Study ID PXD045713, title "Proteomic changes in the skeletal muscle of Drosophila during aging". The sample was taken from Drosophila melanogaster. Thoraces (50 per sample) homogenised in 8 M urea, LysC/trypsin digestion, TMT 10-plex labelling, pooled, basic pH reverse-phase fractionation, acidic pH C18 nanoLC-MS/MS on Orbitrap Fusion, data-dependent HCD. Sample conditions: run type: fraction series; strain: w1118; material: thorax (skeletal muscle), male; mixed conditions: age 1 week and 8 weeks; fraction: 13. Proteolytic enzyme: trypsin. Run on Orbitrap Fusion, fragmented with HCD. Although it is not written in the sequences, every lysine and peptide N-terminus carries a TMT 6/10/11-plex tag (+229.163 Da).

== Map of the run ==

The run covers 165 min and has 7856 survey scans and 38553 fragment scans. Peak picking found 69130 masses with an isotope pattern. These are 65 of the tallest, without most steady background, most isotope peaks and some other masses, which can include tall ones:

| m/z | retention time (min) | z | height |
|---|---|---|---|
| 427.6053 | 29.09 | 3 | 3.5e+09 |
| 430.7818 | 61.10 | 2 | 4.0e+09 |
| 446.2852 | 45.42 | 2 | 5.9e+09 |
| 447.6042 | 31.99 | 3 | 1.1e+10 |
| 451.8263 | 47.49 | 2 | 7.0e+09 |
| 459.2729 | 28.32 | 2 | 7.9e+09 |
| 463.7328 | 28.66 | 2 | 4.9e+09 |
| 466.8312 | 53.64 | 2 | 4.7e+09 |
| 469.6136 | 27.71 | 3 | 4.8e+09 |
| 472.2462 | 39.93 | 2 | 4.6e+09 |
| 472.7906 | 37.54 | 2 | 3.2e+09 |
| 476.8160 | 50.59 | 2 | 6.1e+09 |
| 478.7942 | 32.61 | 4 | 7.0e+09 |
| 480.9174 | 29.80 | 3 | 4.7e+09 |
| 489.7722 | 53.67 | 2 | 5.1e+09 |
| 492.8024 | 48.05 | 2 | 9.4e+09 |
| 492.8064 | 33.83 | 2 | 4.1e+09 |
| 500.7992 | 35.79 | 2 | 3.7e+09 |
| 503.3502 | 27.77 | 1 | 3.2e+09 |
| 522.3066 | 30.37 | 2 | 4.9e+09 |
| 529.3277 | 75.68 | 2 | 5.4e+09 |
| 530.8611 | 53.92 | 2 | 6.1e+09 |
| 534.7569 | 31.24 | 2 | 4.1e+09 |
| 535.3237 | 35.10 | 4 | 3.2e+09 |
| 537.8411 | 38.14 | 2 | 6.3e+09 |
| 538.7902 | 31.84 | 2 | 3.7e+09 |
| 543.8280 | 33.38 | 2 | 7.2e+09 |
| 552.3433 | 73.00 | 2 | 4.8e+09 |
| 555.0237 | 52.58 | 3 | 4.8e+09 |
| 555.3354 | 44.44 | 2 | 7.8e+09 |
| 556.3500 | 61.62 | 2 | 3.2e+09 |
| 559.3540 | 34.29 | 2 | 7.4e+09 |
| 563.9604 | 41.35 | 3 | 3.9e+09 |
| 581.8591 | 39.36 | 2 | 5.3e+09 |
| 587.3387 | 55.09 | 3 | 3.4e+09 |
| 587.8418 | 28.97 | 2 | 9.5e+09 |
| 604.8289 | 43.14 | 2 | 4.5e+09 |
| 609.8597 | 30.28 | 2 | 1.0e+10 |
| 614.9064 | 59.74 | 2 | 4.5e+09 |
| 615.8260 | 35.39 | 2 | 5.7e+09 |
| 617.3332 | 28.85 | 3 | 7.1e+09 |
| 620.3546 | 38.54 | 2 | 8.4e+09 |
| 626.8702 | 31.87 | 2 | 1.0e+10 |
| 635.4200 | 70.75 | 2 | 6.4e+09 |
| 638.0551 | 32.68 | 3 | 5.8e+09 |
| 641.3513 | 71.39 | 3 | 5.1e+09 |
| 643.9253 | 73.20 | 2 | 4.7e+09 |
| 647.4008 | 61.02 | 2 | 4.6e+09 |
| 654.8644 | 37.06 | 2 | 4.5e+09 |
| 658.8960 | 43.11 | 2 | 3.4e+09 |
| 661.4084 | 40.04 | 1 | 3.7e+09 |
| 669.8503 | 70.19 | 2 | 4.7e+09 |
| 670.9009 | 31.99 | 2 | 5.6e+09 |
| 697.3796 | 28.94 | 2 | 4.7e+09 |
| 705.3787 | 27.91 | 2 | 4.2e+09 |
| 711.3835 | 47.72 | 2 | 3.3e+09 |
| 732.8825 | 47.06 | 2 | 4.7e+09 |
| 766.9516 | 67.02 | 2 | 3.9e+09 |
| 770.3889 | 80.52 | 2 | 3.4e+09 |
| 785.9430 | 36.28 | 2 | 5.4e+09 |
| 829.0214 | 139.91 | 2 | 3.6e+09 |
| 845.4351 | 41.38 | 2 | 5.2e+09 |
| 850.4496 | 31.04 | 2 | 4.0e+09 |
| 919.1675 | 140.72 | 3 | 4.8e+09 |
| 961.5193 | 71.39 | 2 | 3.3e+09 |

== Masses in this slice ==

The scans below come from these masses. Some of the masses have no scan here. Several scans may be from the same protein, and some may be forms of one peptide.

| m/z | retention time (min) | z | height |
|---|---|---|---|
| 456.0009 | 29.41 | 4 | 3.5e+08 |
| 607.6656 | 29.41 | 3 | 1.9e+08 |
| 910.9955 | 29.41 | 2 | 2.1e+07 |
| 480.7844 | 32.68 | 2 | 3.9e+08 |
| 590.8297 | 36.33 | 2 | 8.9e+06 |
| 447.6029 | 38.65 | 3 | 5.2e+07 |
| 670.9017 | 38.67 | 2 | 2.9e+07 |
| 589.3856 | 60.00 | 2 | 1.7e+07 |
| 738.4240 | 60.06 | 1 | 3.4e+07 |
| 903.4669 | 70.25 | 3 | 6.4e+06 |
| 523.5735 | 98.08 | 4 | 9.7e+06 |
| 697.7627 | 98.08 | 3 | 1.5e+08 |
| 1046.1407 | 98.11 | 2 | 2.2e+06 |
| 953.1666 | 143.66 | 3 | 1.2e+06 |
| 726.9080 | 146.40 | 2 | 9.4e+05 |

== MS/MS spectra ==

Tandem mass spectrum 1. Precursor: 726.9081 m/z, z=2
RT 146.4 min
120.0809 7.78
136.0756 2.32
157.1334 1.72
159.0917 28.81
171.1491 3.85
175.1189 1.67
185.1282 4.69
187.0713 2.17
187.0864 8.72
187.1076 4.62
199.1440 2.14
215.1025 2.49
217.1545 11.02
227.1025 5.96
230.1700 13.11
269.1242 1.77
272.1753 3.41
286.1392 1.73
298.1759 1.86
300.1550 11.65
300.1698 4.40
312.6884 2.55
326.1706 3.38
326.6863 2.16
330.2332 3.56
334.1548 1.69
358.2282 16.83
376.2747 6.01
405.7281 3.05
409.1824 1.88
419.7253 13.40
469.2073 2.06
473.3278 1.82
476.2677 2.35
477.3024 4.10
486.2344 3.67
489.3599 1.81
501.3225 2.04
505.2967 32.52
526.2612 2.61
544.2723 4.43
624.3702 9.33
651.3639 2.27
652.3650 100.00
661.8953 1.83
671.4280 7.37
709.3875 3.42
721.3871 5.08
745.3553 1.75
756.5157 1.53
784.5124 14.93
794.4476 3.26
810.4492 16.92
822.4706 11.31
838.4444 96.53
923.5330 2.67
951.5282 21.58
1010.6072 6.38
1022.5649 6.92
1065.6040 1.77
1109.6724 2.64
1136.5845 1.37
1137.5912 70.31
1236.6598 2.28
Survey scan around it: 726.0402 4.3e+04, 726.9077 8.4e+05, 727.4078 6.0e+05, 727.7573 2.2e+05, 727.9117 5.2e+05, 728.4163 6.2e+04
Marked peaks: 217.1545 -> y2 +VV, 358.2282 -> b1 +Q, 505.2967 -> b2 +F, 652.3650 -> b3 +F, 838.4444 -> b4 +W, 951.5282 -> b5 +L, 1022.5649 -> b6 +A, 1137.5912 -> b7 +D, 1236.6598 -> b8 +V, 199.1440 -> y2-H2O, 330.2332 -> a1, 477.3024 -> a2, 624.3702 -> a3, 810.4492 -> a4, 923.5330 -> a5, 157.1334 -> internal LA-CO, 185.1282 -> internal LA, 187.0713 -> internal AD, 187.1076 -> internal DV-CO, 215.1025 -> internal DV, 272.1753 -> internal WL-CO, 286.1392 -> internal ADV, 300.1550 -> internal LAD, 300.1698 -> internal WL, 334.1548 -> internal FW, 486.2344 -> internal WLAD, 120.0809 -> immonium F, 159.0917 -> immonium W, 230.1700 -> intact tag
Peptide candidates:
1) QFFWLADVVV (confidence 98%)

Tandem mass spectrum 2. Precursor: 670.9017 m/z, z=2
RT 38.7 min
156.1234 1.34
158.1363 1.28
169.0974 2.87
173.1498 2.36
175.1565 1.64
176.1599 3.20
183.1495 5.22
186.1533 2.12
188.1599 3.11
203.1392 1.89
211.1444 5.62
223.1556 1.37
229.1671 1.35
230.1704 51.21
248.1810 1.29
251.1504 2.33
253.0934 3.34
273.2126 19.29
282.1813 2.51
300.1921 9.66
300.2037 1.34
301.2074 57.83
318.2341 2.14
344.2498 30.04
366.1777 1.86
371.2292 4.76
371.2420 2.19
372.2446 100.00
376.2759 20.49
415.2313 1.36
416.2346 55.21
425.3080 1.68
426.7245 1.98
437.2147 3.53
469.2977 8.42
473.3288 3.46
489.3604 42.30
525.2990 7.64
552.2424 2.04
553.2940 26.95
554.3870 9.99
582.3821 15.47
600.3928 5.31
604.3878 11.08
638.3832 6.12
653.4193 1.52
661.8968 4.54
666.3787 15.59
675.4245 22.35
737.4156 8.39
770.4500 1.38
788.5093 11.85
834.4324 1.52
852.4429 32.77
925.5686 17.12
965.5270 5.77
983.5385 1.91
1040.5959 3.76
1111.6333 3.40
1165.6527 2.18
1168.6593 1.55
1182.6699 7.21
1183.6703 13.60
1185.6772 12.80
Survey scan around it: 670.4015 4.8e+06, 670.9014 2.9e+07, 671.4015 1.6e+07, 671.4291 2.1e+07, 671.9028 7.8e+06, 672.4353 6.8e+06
Marked peaks: 376.2759 -> y1 +K, 489.3604 -> y2 +I, 604.3878 -> y3 +D, 675.4245 -> y4 +A, 788.5093 -> y5 +L, 925.5686 -> y6 +H, 1040.5959 -> y7 +D, 301.2074 -> b1 +A, 416.2346 -> b2 +D, 553.2940 -> b3 +H, 666.3787 -> b4 +L, 737.4156 -> b5 +A, 852.4429 -> b6 +D, 426.7245 -> b6++, 965.5270 -> b7 +I, 834.4324 -> b6-H2O, 273.2126 -> a1, 525.2990 -> a3, 638.3832 -> a4, 661.8968 -> precursor-H2O++, 223.1556 -> internal HL-CO, 251.1504 -> internal HL, 253.0934 -> internal DH, 366.1777 -> internal DHL, 437.2147 -> internal DHLA, 230.1704 -> intact tag
Peptide candidates:
1) ADHLADIK (confidence 99%)

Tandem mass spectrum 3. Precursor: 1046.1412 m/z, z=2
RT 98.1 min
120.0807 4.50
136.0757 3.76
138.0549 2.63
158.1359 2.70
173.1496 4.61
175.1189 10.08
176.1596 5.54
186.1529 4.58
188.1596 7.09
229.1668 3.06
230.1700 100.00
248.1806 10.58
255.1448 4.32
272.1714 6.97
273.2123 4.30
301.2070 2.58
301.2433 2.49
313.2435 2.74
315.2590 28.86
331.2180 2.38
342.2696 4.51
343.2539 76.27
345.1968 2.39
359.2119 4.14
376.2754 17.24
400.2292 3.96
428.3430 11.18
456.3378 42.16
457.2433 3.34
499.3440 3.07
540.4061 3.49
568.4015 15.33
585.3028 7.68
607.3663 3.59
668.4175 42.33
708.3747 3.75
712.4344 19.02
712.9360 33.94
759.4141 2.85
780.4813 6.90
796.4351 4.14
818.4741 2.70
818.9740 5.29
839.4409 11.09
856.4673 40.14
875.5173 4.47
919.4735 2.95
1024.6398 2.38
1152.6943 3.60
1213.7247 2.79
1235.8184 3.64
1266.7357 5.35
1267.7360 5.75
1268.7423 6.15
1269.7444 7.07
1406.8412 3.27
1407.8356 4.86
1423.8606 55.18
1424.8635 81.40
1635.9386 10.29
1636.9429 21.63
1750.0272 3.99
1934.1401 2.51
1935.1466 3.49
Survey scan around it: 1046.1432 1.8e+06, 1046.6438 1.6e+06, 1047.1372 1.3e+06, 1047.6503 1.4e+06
Marked peaks: 175.1189 -> y1 +R, 272.1714 -> y2 +P, 400.2292 -> y3 +Q, 759.4141 -> y6 +PYV, 856.4673 -> y7 +P, 1213.7247 -> y8 +K, 607.3663 -> y8++, 1423.8606 -> y10 +PL, 712.4344 -> y10++, 1635.9386 -> y12 +PD, 818.4741 -> y12++, 343.2539 -> b1 +L, 456.3378 -> b2 +L, 668.4175 -> b4 +PD, 1235.8184 -> b7 +PLK, 255.1448 -> y2-NH3, 839.4409 -> y7-NH3, 1406.8412 -> y10-NH3, 315.2590 -> a1, 428.3430 -> a2, 457.2433 -> internal PPYV, 568.4015 -> internal PLK, 585.3028 -> internal PPYVQ, 780.4813 -> internal PDPLK, 136.0757 -> immonium Y, 230.1700 -> intact tag, 818.9740 -> y12++ 13C, 1407.8356 -> y10-NH3 13C, 1424.8635 -> y10 13C
Peptide candidates:
1) LLPDPLKPPYVQPR (confidence 99%)

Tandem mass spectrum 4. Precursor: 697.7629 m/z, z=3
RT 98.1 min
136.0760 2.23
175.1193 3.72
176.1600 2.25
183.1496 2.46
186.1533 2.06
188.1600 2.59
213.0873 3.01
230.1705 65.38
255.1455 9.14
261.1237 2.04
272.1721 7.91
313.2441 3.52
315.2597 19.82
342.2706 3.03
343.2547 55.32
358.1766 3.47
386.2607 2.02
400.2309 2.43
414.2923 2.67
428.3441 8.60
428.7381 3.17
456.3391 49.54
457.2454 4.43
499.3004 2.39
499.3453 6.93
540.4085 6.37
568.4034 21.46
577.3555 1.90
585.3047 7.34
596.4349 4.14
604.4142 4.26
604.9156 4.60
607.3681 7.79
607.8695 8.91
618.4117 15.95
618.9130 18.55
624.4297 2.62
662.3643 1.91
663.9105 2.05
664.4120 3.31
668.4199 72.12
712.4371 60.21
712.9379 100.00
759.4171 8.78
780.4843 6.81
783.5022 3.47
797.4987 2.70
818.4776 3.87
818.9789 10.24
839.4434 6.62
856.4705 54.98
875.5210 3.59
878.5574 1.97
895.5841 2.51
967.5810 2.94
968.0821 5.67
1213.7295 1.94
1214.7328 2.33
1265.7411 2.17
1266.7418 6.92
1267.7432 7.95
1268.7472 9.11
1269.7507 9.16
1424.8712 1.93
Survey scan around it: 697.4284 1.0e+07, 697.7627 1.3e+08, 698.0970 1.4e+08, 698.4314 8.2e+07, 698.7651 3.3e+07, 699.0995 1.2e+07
The same neutral mass as scan 3, at another charge and at about the same time. Shared peaks include that scan's y2, y3, y6, y7, y8, y8++, y10++ and y12++.
Marked peaks: 175.1193 -> y1 +R, 272.1721 -> y2 +P, 400.2309 -> y3 +Q, 499.3004 -> y4 +V, 662.3643 -> y5 +Y, 759.4171 -> y6 +P, 856.4705 -> y7 +P, 428.7381 -> y7++, 1213.7295 -> y8 +K, 607.3681 -> y8++, 663.9105 -> y9++ +L, 712.4371 -> y10++ +P, 818.4776 -> y12++ +PD, 343.2547 -> b1 +L, 456.3391 -> b2 +L, 668.4199 -> b4 +PD, 878.5574 -> b6 +PL, 618.4117 -> b7++ +K, 255.1455 -> y2-NH3, 839.4434 -> y7-NH3, 315.2597 -> a1, 428.3441 -> a2, 213.0873 -> internal PD, 261.1237 -> internal PY, 358.1766 -> internal PPY, 457.2454 -> internal PPYV, 568.4034 -> internal PLK, 585.3047 -> internal PPYVQ, 780.4843 -> internal PDPLK, 136.0760 -> immonium Y, 230.1705 -> intact tag, 607.8695 -> y8++ 13C, 618.9130 -> b7++ 13C, 664.4120 -> y9++ 13C, 712.9379 -> y10++ 13C, 1214.7328 -> y8 13C
Peptide candidates:
1) LLPDPLKPPYVQPR (confidence 99%)

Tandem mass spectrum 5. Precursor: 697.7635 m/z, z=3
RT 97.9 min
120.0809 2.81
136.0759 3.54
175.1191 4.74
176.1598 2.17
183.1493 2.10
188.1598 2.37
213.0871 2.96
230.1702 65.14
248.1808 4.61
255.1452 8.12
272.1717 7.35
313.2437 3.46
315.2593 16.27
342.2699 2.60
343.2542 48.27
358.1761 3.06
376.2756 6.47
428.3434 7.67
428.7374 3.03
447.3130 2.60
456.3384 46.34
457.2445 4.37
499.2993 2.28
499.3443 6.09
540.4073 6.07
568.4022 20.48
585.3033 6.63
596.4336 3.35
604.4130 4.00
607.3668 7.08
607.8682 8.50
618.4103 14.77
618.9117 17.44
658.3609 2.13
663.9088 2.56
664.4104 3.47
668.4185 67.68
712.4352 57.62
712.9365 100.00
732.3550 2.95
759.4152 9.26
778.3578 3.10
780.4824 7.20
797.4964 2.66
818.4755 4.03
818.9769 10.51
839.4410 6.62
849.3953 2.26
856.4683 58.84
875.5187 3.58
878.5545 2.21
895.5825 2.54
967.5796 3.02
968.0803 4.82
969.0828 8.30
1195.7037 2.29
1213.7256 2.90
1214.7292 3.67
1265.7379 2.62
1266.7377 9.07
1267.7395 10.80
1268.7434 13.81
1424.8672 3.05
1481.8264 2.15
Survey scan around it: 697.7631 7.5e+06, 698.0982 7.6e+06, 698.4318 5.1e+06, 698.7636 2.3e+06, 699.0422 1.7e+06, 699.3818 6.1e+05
Same neutral mass as scan 3, in a different charge state and at about the same time. The peaks in common include scan 3's y1, y2, y6, y7, y8, y8++, y10++ and y12++.
Marked peaks: 175.1191 -> y1 +R, 272.1717 -> y2 +P, 499.2993 -> y4 +VQ, 759.4152 -> y6 +PY, 856.4683 -> y7 +P, 428.7374 -> y7++, 1213.7256 -> y8 +K, 607.3668 -> y8++, 663.9088 -> y9++ +L, 712.4352 -> y10++ +P, 818.4755 -> y12++ +PD, 343.2542 -> b1 +L, 456.3384 -> b2 +L, 668.4185 -> b4 +PD, 878.5545 -> b6 +PL, 618.4103 -> b7++ +K, 255.1452 -> y2-NH3, 839.4410 -> y7-NH3, 315.2593 -> a1, 428.3434 -> a2, 213.0871 -> internal PD, 358.1761 -> internal PPY, 457.2445 -> internal PPYV, 568.4022 -> internal PLK, 585.3033 -> internal PPYVQ, 780.4824 -> internal PDPLK, 136.0759 -> immonium Y, 230.1702 -> intact tag, 607.8682 -> y8++ 13C, 618.9117 -> b7++ 13C, 664.4104 -> y9++ 13C, 1214.7292 -> y8 13C
Peptide candidates:
1) LLPDPLKPPYVQPR (confidence 99%)

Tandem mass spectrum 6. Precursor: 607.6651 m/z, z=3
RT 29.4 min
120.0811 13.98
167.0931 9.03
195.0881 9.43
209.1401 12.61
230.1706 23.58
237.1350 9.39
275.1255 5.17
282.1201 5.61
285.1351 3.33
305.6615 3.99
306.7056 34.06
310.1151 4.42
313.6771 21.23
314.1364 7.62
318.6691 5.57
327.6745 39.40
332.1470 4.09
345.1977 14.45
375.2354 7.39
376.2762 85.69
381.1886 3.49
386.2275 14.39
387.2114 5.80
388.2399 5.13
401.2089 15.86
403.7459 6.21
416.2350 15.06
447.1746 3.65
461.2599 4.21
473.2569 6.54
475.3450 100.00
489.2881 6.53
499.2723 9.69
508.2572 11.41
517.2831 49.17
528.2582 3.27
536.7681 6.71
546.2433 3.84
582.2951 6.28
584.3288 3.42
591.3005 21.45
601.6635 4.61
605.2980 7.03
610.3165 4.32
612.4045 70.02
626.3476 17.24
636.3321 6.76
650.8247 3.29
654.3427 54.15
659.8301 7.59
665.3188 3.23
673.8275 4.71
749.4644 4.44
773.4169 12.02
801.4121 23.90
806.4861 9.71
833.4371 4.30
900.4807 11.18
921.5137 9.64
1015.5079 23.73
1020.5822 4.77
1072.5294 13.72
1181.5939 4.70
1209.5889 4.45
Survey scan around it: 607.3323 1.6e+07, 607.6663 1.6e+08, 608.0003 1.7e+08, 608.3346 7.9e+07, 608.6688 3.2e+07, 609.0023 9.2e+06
Marked peaks: 376.2762 -> y1 +K, 475.3450 -> y2 +V, 612.4045 -> y3 +H, 306.7056 -> y3++, 749.4644 -> y4 +H, 375.2354 -> y4++, 806.4861 -> y5 +G, 403.7459 -> y5++, 921.5137 -> y6 +D, 461.2599 -> y6++, 1020.5822 -> y7 +V, 584.3288 -> y8++ +F, 345.1977 -> b1 +D, 416.2350 -> b2 +A, 517.2831 -> b3 +T, 654.3427 -> b4 +H, 327.6745 -> b4++, 801.4121 -> b5 +F, 401.2089 -> b5++, 900.4807 -> b6 +V, 1015.5079 -> b7 +D, 508.2572 -> b7++, 1072.5294 -> b8 +G, 536.7681 -> b8++, 1209.5889 -> b9 +H, 605.2980 -> b9++, 673.8275 -> b10++ +H, 499.2723 -> b3-H2O, 636.3321 -> b4-H2O, 318.6691 -> b4-H2O++, 388.2399 -> a2, 489.2881 -> a3, 626.3476 -> a4, 773.4169 -> a5, 1181.5939 -> a9, 601.6635 -> precursor-H2O+++, 167.0931 -> internal GH-CO, 195.0881 -> internal GH, 209.1401 -> internal HV-CO, 237.1350 -> internal HV, 275.1255 -> internal HH, 285.1351 -> internal HF, 310.1151 -> internal DGH, 332.1470 -> internal GHH, 447.1746 -> internal DGHH, 120.0811 -> immonium F, 230.1706 -> intact tag
Peptide candidates:
1) DATHFVDGHHVK (confidence 99%)

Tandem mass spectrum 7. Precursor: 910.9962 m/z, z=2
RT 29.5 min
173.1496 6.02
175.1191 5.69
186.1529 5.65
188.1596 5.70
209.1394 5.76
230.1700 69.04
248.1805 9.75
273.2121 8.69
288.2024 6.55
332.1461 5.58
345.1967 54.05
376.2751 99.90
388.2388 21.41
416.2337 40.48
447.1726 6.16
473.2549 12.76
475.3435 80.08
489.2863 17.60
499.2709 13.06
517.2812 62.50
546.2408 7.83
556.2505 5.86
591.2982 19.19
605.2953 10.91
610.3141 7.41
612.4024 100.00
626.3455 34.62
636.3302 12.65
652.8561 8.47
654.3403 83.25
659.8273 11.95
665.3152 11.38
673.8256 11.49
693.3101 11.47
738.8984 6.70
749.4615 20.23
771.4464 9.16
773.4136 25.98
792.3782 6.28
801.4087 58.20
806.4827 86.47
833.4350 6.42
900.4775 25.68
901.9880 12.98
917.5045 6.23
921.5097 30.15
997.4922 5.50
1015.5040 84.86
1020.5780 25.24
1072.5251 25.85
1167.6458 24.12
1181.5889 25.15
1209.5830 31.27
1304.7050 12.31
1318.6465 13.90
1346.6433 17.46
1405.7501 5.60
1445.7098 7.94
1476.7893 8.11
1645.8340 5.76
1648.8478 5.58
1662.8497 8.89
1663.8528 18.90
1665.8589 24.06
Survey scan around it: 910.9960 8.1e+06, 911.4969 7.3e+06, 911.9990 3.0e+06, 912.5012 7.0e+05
The same neutral mass as scan 6, at another charge and at about the same time. Recurring here: that scan's b10++, y1, y2, y3, y4, y5, y6 and y7.
Marked peaks: 376.2751 -> y1 +K, 475.3435 -> y2 +V, 612.4024 -> y3 +H, 749.4615 -> y4 +H, 806.4827 -> y5 +G, 921.5097 -> y6 +D, 1020.5780 -> y7 +V, 1167.6458 -> y8 +F, 1304.7050 -> y9 +H, 652.8561 -> y9++, 1405.7501 -> y10 +T, 1476.7893 -> y11 +A, 738.8984 -> y11++, 345.1967 -> b1 +D, 416.2337 -> b2 +A, 517.2812 -> b3 +T, 654.3403 -> b4 +H, 801.4087 -> b5 +F, 900.4775 -> b6 +V, 1015.5040 -> b7 +D, 1072.5251 -> b8 +G, 1209.5830 -> b9 +H, 605.2953 -> b9++, 1346.6433 -> b10 +H, 673.8256 -> b10++, 1445.7098 -> b11 +V, 499.2709 -> b3-H2O, 636.3302 -> b4-H2O, 997.4922 -> b7-H2O, 388.2388 -> a2, 489.2863 -> a3, 626.3455 -> a4, 773.4136 -> a5, 1181.5889 -> a9, 1318.6465 -> a10, 901.9880 -> precursor-H2O++, 332.1461 -> internal GHH, 447.1726 -> internal DGHH, 230.1700 -> intact tag
Peptide candidates:
1) DATHFVDGHHVK (confidence 99%)

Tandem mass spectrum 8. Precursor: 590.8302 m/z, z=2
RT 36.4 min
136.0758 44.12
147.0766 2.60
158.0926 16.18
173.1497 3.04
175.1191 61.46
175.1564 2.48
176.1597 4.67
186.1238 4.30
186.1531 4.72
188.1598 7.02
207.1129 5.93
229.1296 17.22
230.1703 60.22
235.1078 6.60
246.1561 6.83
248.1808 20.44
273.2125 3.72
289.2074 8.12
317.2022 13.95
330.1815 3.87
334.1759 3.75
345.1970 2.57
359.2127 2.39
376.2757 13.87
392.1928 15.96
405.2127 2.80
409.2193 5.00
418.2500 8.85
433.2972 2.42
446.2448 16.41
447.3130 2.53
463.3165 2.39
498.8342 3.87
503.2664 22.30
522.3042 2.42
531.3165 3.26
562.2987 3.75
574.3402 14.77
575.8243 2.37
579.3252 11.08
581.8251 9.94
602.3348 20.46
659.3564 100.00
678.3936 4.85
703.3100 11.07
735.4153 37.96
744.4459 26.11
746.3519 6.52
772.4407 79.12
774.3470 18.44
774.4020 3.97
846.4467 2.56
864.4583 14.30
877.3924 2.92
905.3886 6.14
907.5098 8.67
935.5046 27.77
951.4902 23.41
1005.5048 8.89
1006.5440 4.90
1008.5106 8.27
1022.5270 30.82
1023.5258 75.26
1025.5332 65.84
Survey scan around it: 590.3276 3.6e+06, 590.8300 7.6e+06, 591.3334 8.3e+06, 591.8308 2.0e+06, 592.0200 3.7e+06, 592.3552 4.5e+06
Marked peaks: 175.1191 -> y1 +R, 246.1561 -> y2 +A, 409.2193 -> y3 +Y, 522.3042 -> y4 +L, 579.3252 -> y5 +G, 678.3936 -> y6 +V, 735.4153 -> y7 +G, 864.4583 -> y8 +E, 317.2022 -> b1 +S, 446.2448 -> b2 +E, 503.2664 -> b3 +G, 602.3348 -> b4 +V, 659.3564 -> b5 +G, 772.4407 -> b6 +L, 935.5046 -> b7 +Y, 1006.5440 -> b8 +A, 158.0926 -> y1-NH3, 229.1296 -> y2-NH3, 392.1928 -> y3-NH3, 562.2987 -> y5-NH3, 846.4467 -> y8-H2O, 289.2074 -> a1, 418.2500 -> a2, 574.3402 -> a4, 744.4459 -> a6, 907.5098 -> a7, 581.8251 -> precursor-H2O++, 207.1129 -> internal YA-CO, 235.1078 -> internal YA, 334.1759 -> internal GLY, 405.2127 -> internal GLYA, 136.0758 -> immonium Y, 230.1703 -> intact tag
Peptide candidates:
1) SEGVGLYAR (confidence 99%)

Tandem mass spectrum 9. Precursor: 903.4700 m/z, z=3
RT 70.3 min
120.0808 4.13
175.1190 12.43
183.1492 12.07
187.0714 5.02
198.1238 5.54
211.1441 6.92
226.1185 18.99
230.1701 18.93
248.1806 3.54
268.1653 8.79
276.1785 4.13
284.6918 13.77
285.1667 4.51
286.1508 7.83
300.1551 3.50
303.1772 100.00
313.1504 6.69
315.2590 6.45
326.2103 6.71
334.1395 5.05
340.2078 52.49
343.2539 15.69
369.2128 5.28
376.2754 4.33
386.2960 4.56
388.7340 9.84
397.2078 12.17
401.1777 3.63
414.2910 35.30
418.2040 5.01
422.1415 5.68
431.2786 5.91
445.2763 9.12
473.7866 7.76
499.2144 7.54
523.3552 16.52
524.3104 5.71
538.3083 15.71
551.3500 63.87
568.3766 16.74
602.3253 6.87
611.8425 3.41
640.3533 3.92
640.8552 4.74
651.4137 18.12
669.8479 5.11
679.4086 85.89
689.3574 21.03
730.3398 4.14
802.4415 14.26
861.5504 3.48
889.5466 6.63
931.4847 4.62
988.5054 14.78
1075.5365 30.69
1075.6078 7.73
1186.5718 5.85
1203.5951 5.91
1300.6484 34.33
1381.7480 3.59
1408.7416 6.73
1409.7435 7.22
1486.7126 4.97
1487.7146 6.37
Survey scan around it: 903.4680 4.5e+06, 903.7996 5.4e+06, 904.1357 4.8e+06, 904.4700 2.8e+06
Marked peaks: 175.1190 -> y1 +R, 303.1772 -> y2 +Q, 418.2040 -> y3 +D, 602.3253 -> y5 +AI, 689.3574 -> y6 +S, 802.4415 -> y7 +I, 931.4847 -> y8 +E, 988.5054 -> y9 +G, 1075.5365 -> y10 +S, 1203.5951 -> y11 +Q, 1300.6484 -> y12 +P, 1486.7126 -> y14 +GE, 343.2539 -> b1 +L, 414.2910 -> b2 +A, 551.3500 -> b3 +H, 276.1785 -> b3++, 679.4086 -> b4 +Q, 340.2078 -> b4++, 388.7340 -> b5++ +P, 889.5466 -> b6 +L, 445.2763 -> b6++, 473.7866 -> b7++ +G, 1075.6078 -> b8 +E, 538.3083 -> b8++, 611.8425 -> b9++ +F, 640.3533 -> b10++ +G, 1408.7416 -> b11 +E, 285.1667 -> y2-H2O, 286.1508 -> y2-NH3, 401.1777 -> y3-NH3, 1186.5718 -> y11-NH3, 315.2590 -> a1, 386.2960 -> a2, 523.3552 -> a3, 651.4137 -> a4, 861.5504 -> a6, 183.1492 -> internal PL-CO, 187.0714 -> internal GE, 198.1238 -> internal QP-CO, 211.1441 -> internal PL, 226.1185 -> internal QP, 268.1653 -> internal PLG, 300.1551 -> internal LGE, 313.1504 -> internal PQS, 334.1395 -> internal GEF, 397.2078 -> internal PLGE, 499.2144 -> internal PQSGE, 120.0808 -> immonium F, 230.1701 -> intact tag, 640.8552 -> b10++ 13C, 1409.7435 -> b11 13C, 1487.7146 -> y14 13C
Peptide candidates:
1) LAHQPLGEFGEPQSGEISAIDQR (confidence 99%)

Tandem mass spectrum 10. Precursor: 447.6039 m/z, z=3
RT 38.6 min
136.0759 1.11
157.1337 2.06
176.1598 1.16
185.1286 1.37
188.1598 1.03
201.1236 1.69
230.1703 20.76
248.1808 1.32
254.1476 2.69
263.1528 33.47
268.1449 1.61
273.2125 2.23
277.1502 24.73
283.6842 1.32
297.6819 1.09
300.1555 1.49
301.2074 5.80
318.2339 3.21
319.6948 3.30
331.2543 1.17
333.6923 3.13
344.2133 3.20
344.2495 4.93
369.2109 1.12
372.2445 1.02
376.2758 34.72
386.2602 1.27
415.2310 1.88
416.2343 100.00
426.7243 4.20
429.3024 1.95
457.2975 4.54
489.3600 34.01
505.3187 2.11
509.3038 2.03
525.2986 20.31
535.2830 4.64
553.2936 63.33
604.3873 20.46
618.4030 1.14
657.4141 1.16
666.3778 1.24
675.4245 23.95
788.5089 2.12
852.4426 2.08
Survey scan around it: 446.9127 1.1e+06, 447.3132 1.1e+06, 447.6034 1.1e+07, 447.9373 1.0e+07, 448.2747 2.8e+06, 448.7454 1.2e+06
Same neutral mass as scan 2, at another charge and at about the same time. The peaks in common include scan 2's b4, b6, b6++, y1, y2, y3, y4 and y5.
Marked peaks: 376.2758 -> y1 +K, 489.3600 -> y2 +I, 604.3873 -> y3 +D, 675.4245 -> y4 +A, 788.5089 -> y5 +L, 301.2074 -> b1 +A, 416.2343 -> b2 +D, 553.2936 -> b3 +H, 277.1502 -> b3++, 666.3778 -> b4 +L, 333.6923 -> b4++, 369.2109 -> b5++ +A, 852.4426 -> b6 +D, 426.7243 -> b6++, 657.4141 -> y4-H2O, 535.2830 -> b3-H2O, 268.1449 -> b3-H2O++, 273.2125 -> a1, 525.2986 -> a3, 157.1337 -> internal LA-CO, 185.1286 -> internal LA, 300.1555 -> internal LAD, 230.1703 -> intact tag
Peptide candidates:
1) ADHLADIK (confidence 99%)

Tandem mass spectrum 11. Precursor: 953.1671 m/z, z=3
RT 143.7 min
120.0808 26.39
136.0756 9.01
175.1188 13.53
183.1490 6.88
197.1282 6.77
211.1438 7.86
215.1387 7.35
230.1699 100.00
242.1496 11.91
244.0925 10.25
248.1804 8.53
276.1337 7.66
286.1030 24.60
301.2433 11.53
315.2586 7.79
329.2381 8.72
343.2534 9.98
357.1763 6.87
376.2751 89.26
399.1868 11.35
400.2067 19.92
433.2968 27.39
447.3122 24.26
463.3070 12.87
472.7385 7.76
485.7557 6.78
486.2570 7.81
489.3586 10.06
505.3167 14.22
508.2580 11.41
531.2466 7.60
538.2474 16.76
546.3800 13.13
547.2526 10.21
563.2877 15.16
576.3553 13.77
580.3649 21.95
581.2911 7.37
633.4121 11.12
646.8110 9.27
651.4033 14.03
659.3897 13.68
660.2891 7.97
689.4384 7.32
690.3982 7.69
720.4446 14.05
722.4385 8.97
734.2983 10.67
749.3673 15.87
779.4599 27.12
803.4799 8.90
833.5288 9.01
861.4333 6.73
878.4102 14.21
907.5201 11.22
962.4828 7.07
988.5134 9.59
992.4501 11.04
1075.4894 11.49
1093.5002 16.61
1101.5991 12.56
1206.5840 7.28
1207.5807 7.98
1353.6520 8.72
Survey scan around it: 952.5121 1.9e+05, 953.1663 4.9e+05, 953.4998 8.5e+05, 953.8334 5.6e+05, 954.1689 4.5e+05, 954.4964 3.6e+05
Marked peaks: 376.2751 -> y1 +K, 433.2968 -> y2 +G, 580.3649 -> y3 +F, 651.4033 -> y4 +A, 722.4385 -> y5 +A, 779.4599 -> y6 +G, 907.5201 -> y7 +Q, 563.2877 -> b3 +MMA, 749.3673 -> b4 +W, 878.4102 -> b5 +E, 992.4501 -> b6 +N, 1093.5002 -> b7 +T, 1206.5840 -> b8 +L, 1353.6520 -> b9 +F, 1075.4894 -> b7-H2O, 276.1337 -> internal AFG, 357.1763 -> internal LEN, 120.0808 -> immonium F, 230.1699 -> intact tag, 1207.5807 -> b8 13C
Peptide candidates:
1) MMAWENTLFQLENLQGAAFGK (confidence 99%)

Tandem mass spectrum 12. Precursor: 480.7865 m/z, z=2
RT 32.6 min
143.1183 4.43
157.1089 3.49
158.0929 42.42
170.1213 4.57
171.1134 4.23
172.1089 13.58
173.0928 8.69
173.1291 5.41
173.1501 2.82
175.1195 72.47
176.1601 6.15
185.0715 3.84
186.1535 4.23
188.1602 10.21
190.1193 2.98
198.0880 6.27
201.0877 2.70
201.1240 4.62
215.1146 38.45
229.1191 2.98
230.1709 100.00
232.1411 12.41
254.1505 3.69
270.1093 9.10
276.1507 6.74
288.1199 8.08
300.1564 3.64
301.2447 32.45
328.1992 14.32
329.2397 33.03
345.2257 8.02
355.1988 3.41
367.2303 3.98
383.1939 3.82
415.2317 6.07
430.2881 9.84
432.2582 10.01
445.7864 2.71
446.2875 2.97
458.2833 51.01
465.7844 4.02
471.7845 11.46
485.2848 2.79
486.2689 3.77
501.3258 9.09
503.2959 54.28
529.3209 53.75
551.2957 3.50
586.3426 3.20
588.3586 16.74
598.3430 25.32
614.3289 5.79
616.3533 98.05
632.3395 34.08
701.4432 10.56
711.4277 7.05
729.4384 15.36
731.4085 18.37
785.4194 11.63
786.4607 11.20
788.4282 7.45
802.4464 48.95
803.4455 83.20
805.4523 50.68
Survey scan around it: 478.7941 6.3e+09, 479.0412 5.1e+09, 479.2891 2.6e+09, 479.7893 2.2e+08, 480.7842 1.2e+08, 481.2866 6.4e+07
Marked peaks: 175.1195 -> y1 +R, 232.1411 -> y2 +G, 345.2257 -> y3 +L, 432.2582 -> y4 +S, 503.2959 -> y5 +A, 632.3395 -> y6 +E, 329.2397 -> b1 +V, 458.2833 -> b2 +E, 529.3209 -> b3 +A, 616.3533 -> b4 +S, 729.4384 -> b5 +L, 786.4607 -> b6 +G, 157.1089 -> y1-H2O, 158.0929 -> y1-NH3, 215.1146 -> y2-NH3, 328.1992 -> y3-NH3, 415.2317 -> y4-NH3, 485.2848 -> y5-H2O, 486.2689 -> y5-NH3, 614.3289 -> y6-H2O, 598.3430 -> b4-H2O, 711.4277 -> b5-H2O, 301.2447 -> a1, 430.2881 -> a2, 501.3258 -> a3, 588.3586 -> a4, 701.4432 -> a5, 471.7845 -> precursor-H2O++, 143.1183 -> internal LG-CO, 171.1134 -> internal LG, 173.0928 -> internal EA-CO, 173.1291 -> internal SL-CO, 201.0877 -> internal EA, 201.1240 -> internal SL, 270.1093 -> internal EAS-H2O, 288.1199 -> internal EAS, 230.1709 -> intact tag
Peptide candidates:
1) VEASLGR (confidence 99%)

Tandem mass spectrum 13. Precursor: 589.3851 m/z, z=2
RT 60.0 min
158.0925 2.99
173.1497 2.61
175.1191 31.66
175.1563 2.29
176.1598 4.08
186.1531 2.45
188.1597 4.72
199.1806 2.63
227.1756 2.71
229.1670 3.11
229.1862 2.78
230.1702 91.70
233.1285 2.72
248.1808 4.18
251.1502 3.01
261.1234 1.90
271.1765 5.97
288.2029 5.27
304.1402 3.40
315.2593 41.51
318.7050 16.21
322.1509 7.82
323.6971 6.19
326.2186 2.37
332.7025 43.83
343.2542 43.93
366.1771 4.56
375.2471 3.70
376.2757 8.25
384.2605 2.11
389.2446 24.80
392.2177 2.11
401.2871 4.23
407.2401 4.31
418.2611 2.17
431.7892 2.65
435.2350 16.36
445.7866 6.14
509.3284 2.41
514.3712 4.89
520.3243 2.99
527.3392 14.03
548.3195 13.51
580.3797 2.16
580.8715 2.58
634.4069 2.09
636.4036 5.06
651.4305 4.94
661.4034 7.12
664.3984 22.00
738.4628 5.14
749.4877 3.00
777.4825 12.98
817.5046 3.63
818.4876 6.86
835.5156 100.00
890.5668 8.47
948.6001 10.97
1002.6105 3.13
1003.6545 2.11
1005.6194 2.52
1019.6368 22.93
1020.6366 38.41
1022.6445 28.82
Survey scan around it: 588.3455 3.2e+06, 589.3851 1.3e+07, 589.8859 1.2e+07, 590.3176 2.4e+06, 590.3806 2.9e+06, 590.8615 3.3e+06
Marked peaks: 175.1191 -> y1 +R, 288.2029 -> y2 +L, 401.2871 -> y3 +I, 514.3712 -> y4 +L, 651.4305 -> y5 +H, 326.2186 -> y5++, 738.4628 -> y6 +S, 835.5156 -> y7 +P, 418.2611 -> y7++, 343.2542 -> b1 +L, 527.3392 -> b3 +PS, 664.3984 -> b4 +H, 332.7025 -> b4++, 777.4825 -> b5 +L, 389.2446 -> b5++, 890.5668 -> b6 +I, 445.7866 -> b6++, 1003.6545 -> b7 +L, 158.0925 -> y1-NH3, 271.1765 -> y2-NH3, 384.2605 -> y3-NH3, 634.4069 -> y5-NH3, 817.5046 -> y7-H2O, 818.4876 -> y7-NH3, 509.3284 -> b3-H2O, 323.6971 -> b4-H2O++, 315.2593 -> a1, 636.4036 -> a4, 749.4877 -> a5, 580.3797 -> precursor-H2O++, 580.8715 -> precursor-NH3++, 199.1806 -> internal LI-CO, 227.1756 -> internal LI, 251.1502 -> internal HL, 304.1402 -> internal PSH-H2O, 322.1509 -> internal PSH, 435.2350 -> internal PSHL, 548.3195 -> internal PSHLI, 661.4034 -> internal PSHLIL, 230.1702 -> intact tag
Peptide candidates:
1) LPSHLILR (confidence 99%)

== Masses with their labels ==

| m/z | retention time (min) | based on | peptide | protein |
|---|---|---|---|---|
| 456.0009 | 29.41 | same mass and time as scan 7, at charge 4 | DATHFVDGHHVK | ttm50 |
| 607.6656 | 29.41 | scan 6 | DATHFVDGHHVK | ttm50 |
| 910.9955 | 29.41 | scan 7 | DATHFVDGHHVK | ttm50 |
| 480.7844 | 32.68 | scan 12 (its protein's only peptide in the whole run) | VEASLGR | Fundc1 (rests on one peptide) |
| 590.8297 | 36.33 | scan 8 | SEGVGLYAR | Sirt4 |
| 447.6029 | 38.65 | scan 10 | ADHLADIK | Sirt4 |
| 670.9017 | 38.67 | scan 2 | ADHLADIK | Sirt4 |
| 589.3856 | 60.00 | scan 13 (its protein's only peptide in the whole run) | LPSHLILR | dare (rests on one peptide) |
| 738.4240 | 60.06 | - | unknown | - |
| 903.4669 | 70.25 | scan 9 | LAHQPLGEFGEPQSGEISAIDQR | Nup107 |
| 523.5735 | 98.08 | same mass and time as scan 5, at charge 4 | LLPDPLKPPYVQPR | ttm50 |
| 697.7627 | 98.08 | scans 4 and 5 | LLPDPLKPPYVQPR | ttm50 |
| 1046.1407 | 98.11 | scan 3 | LLPDPLKPPYVQPR | ttm50 |
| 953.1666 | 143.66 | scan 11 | MMAWENTLFQLENLQGAAFGK | Nup107 |
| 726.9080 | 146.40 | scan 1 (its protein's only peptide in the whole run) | QFFWLADVVV | cry (rests on one peptide) |

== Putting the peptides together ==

- Scans 2, 8 and 10: 2 peptides of NAD-dependent protein deacylase Sirt4 (Sirt4, Q8IRR5). These scans cover residues 67-75 and 283-290 of its 312 residues.
- Scans 3, 4, 5, 6 and 7: 2 peptides of Mitochondrial import inner membrane translocase subunit TIM50-C (ttm50, Q9W4V8). These scans cover residues 215-228 and 302-313 of its 428 residues.
- Scans 9 and 11: 2 peptides of Nuclear pore complex protein Nup107 (Nup107, Q9V466). These scans cover residues 207-227 and 560-582 of its 845 residues.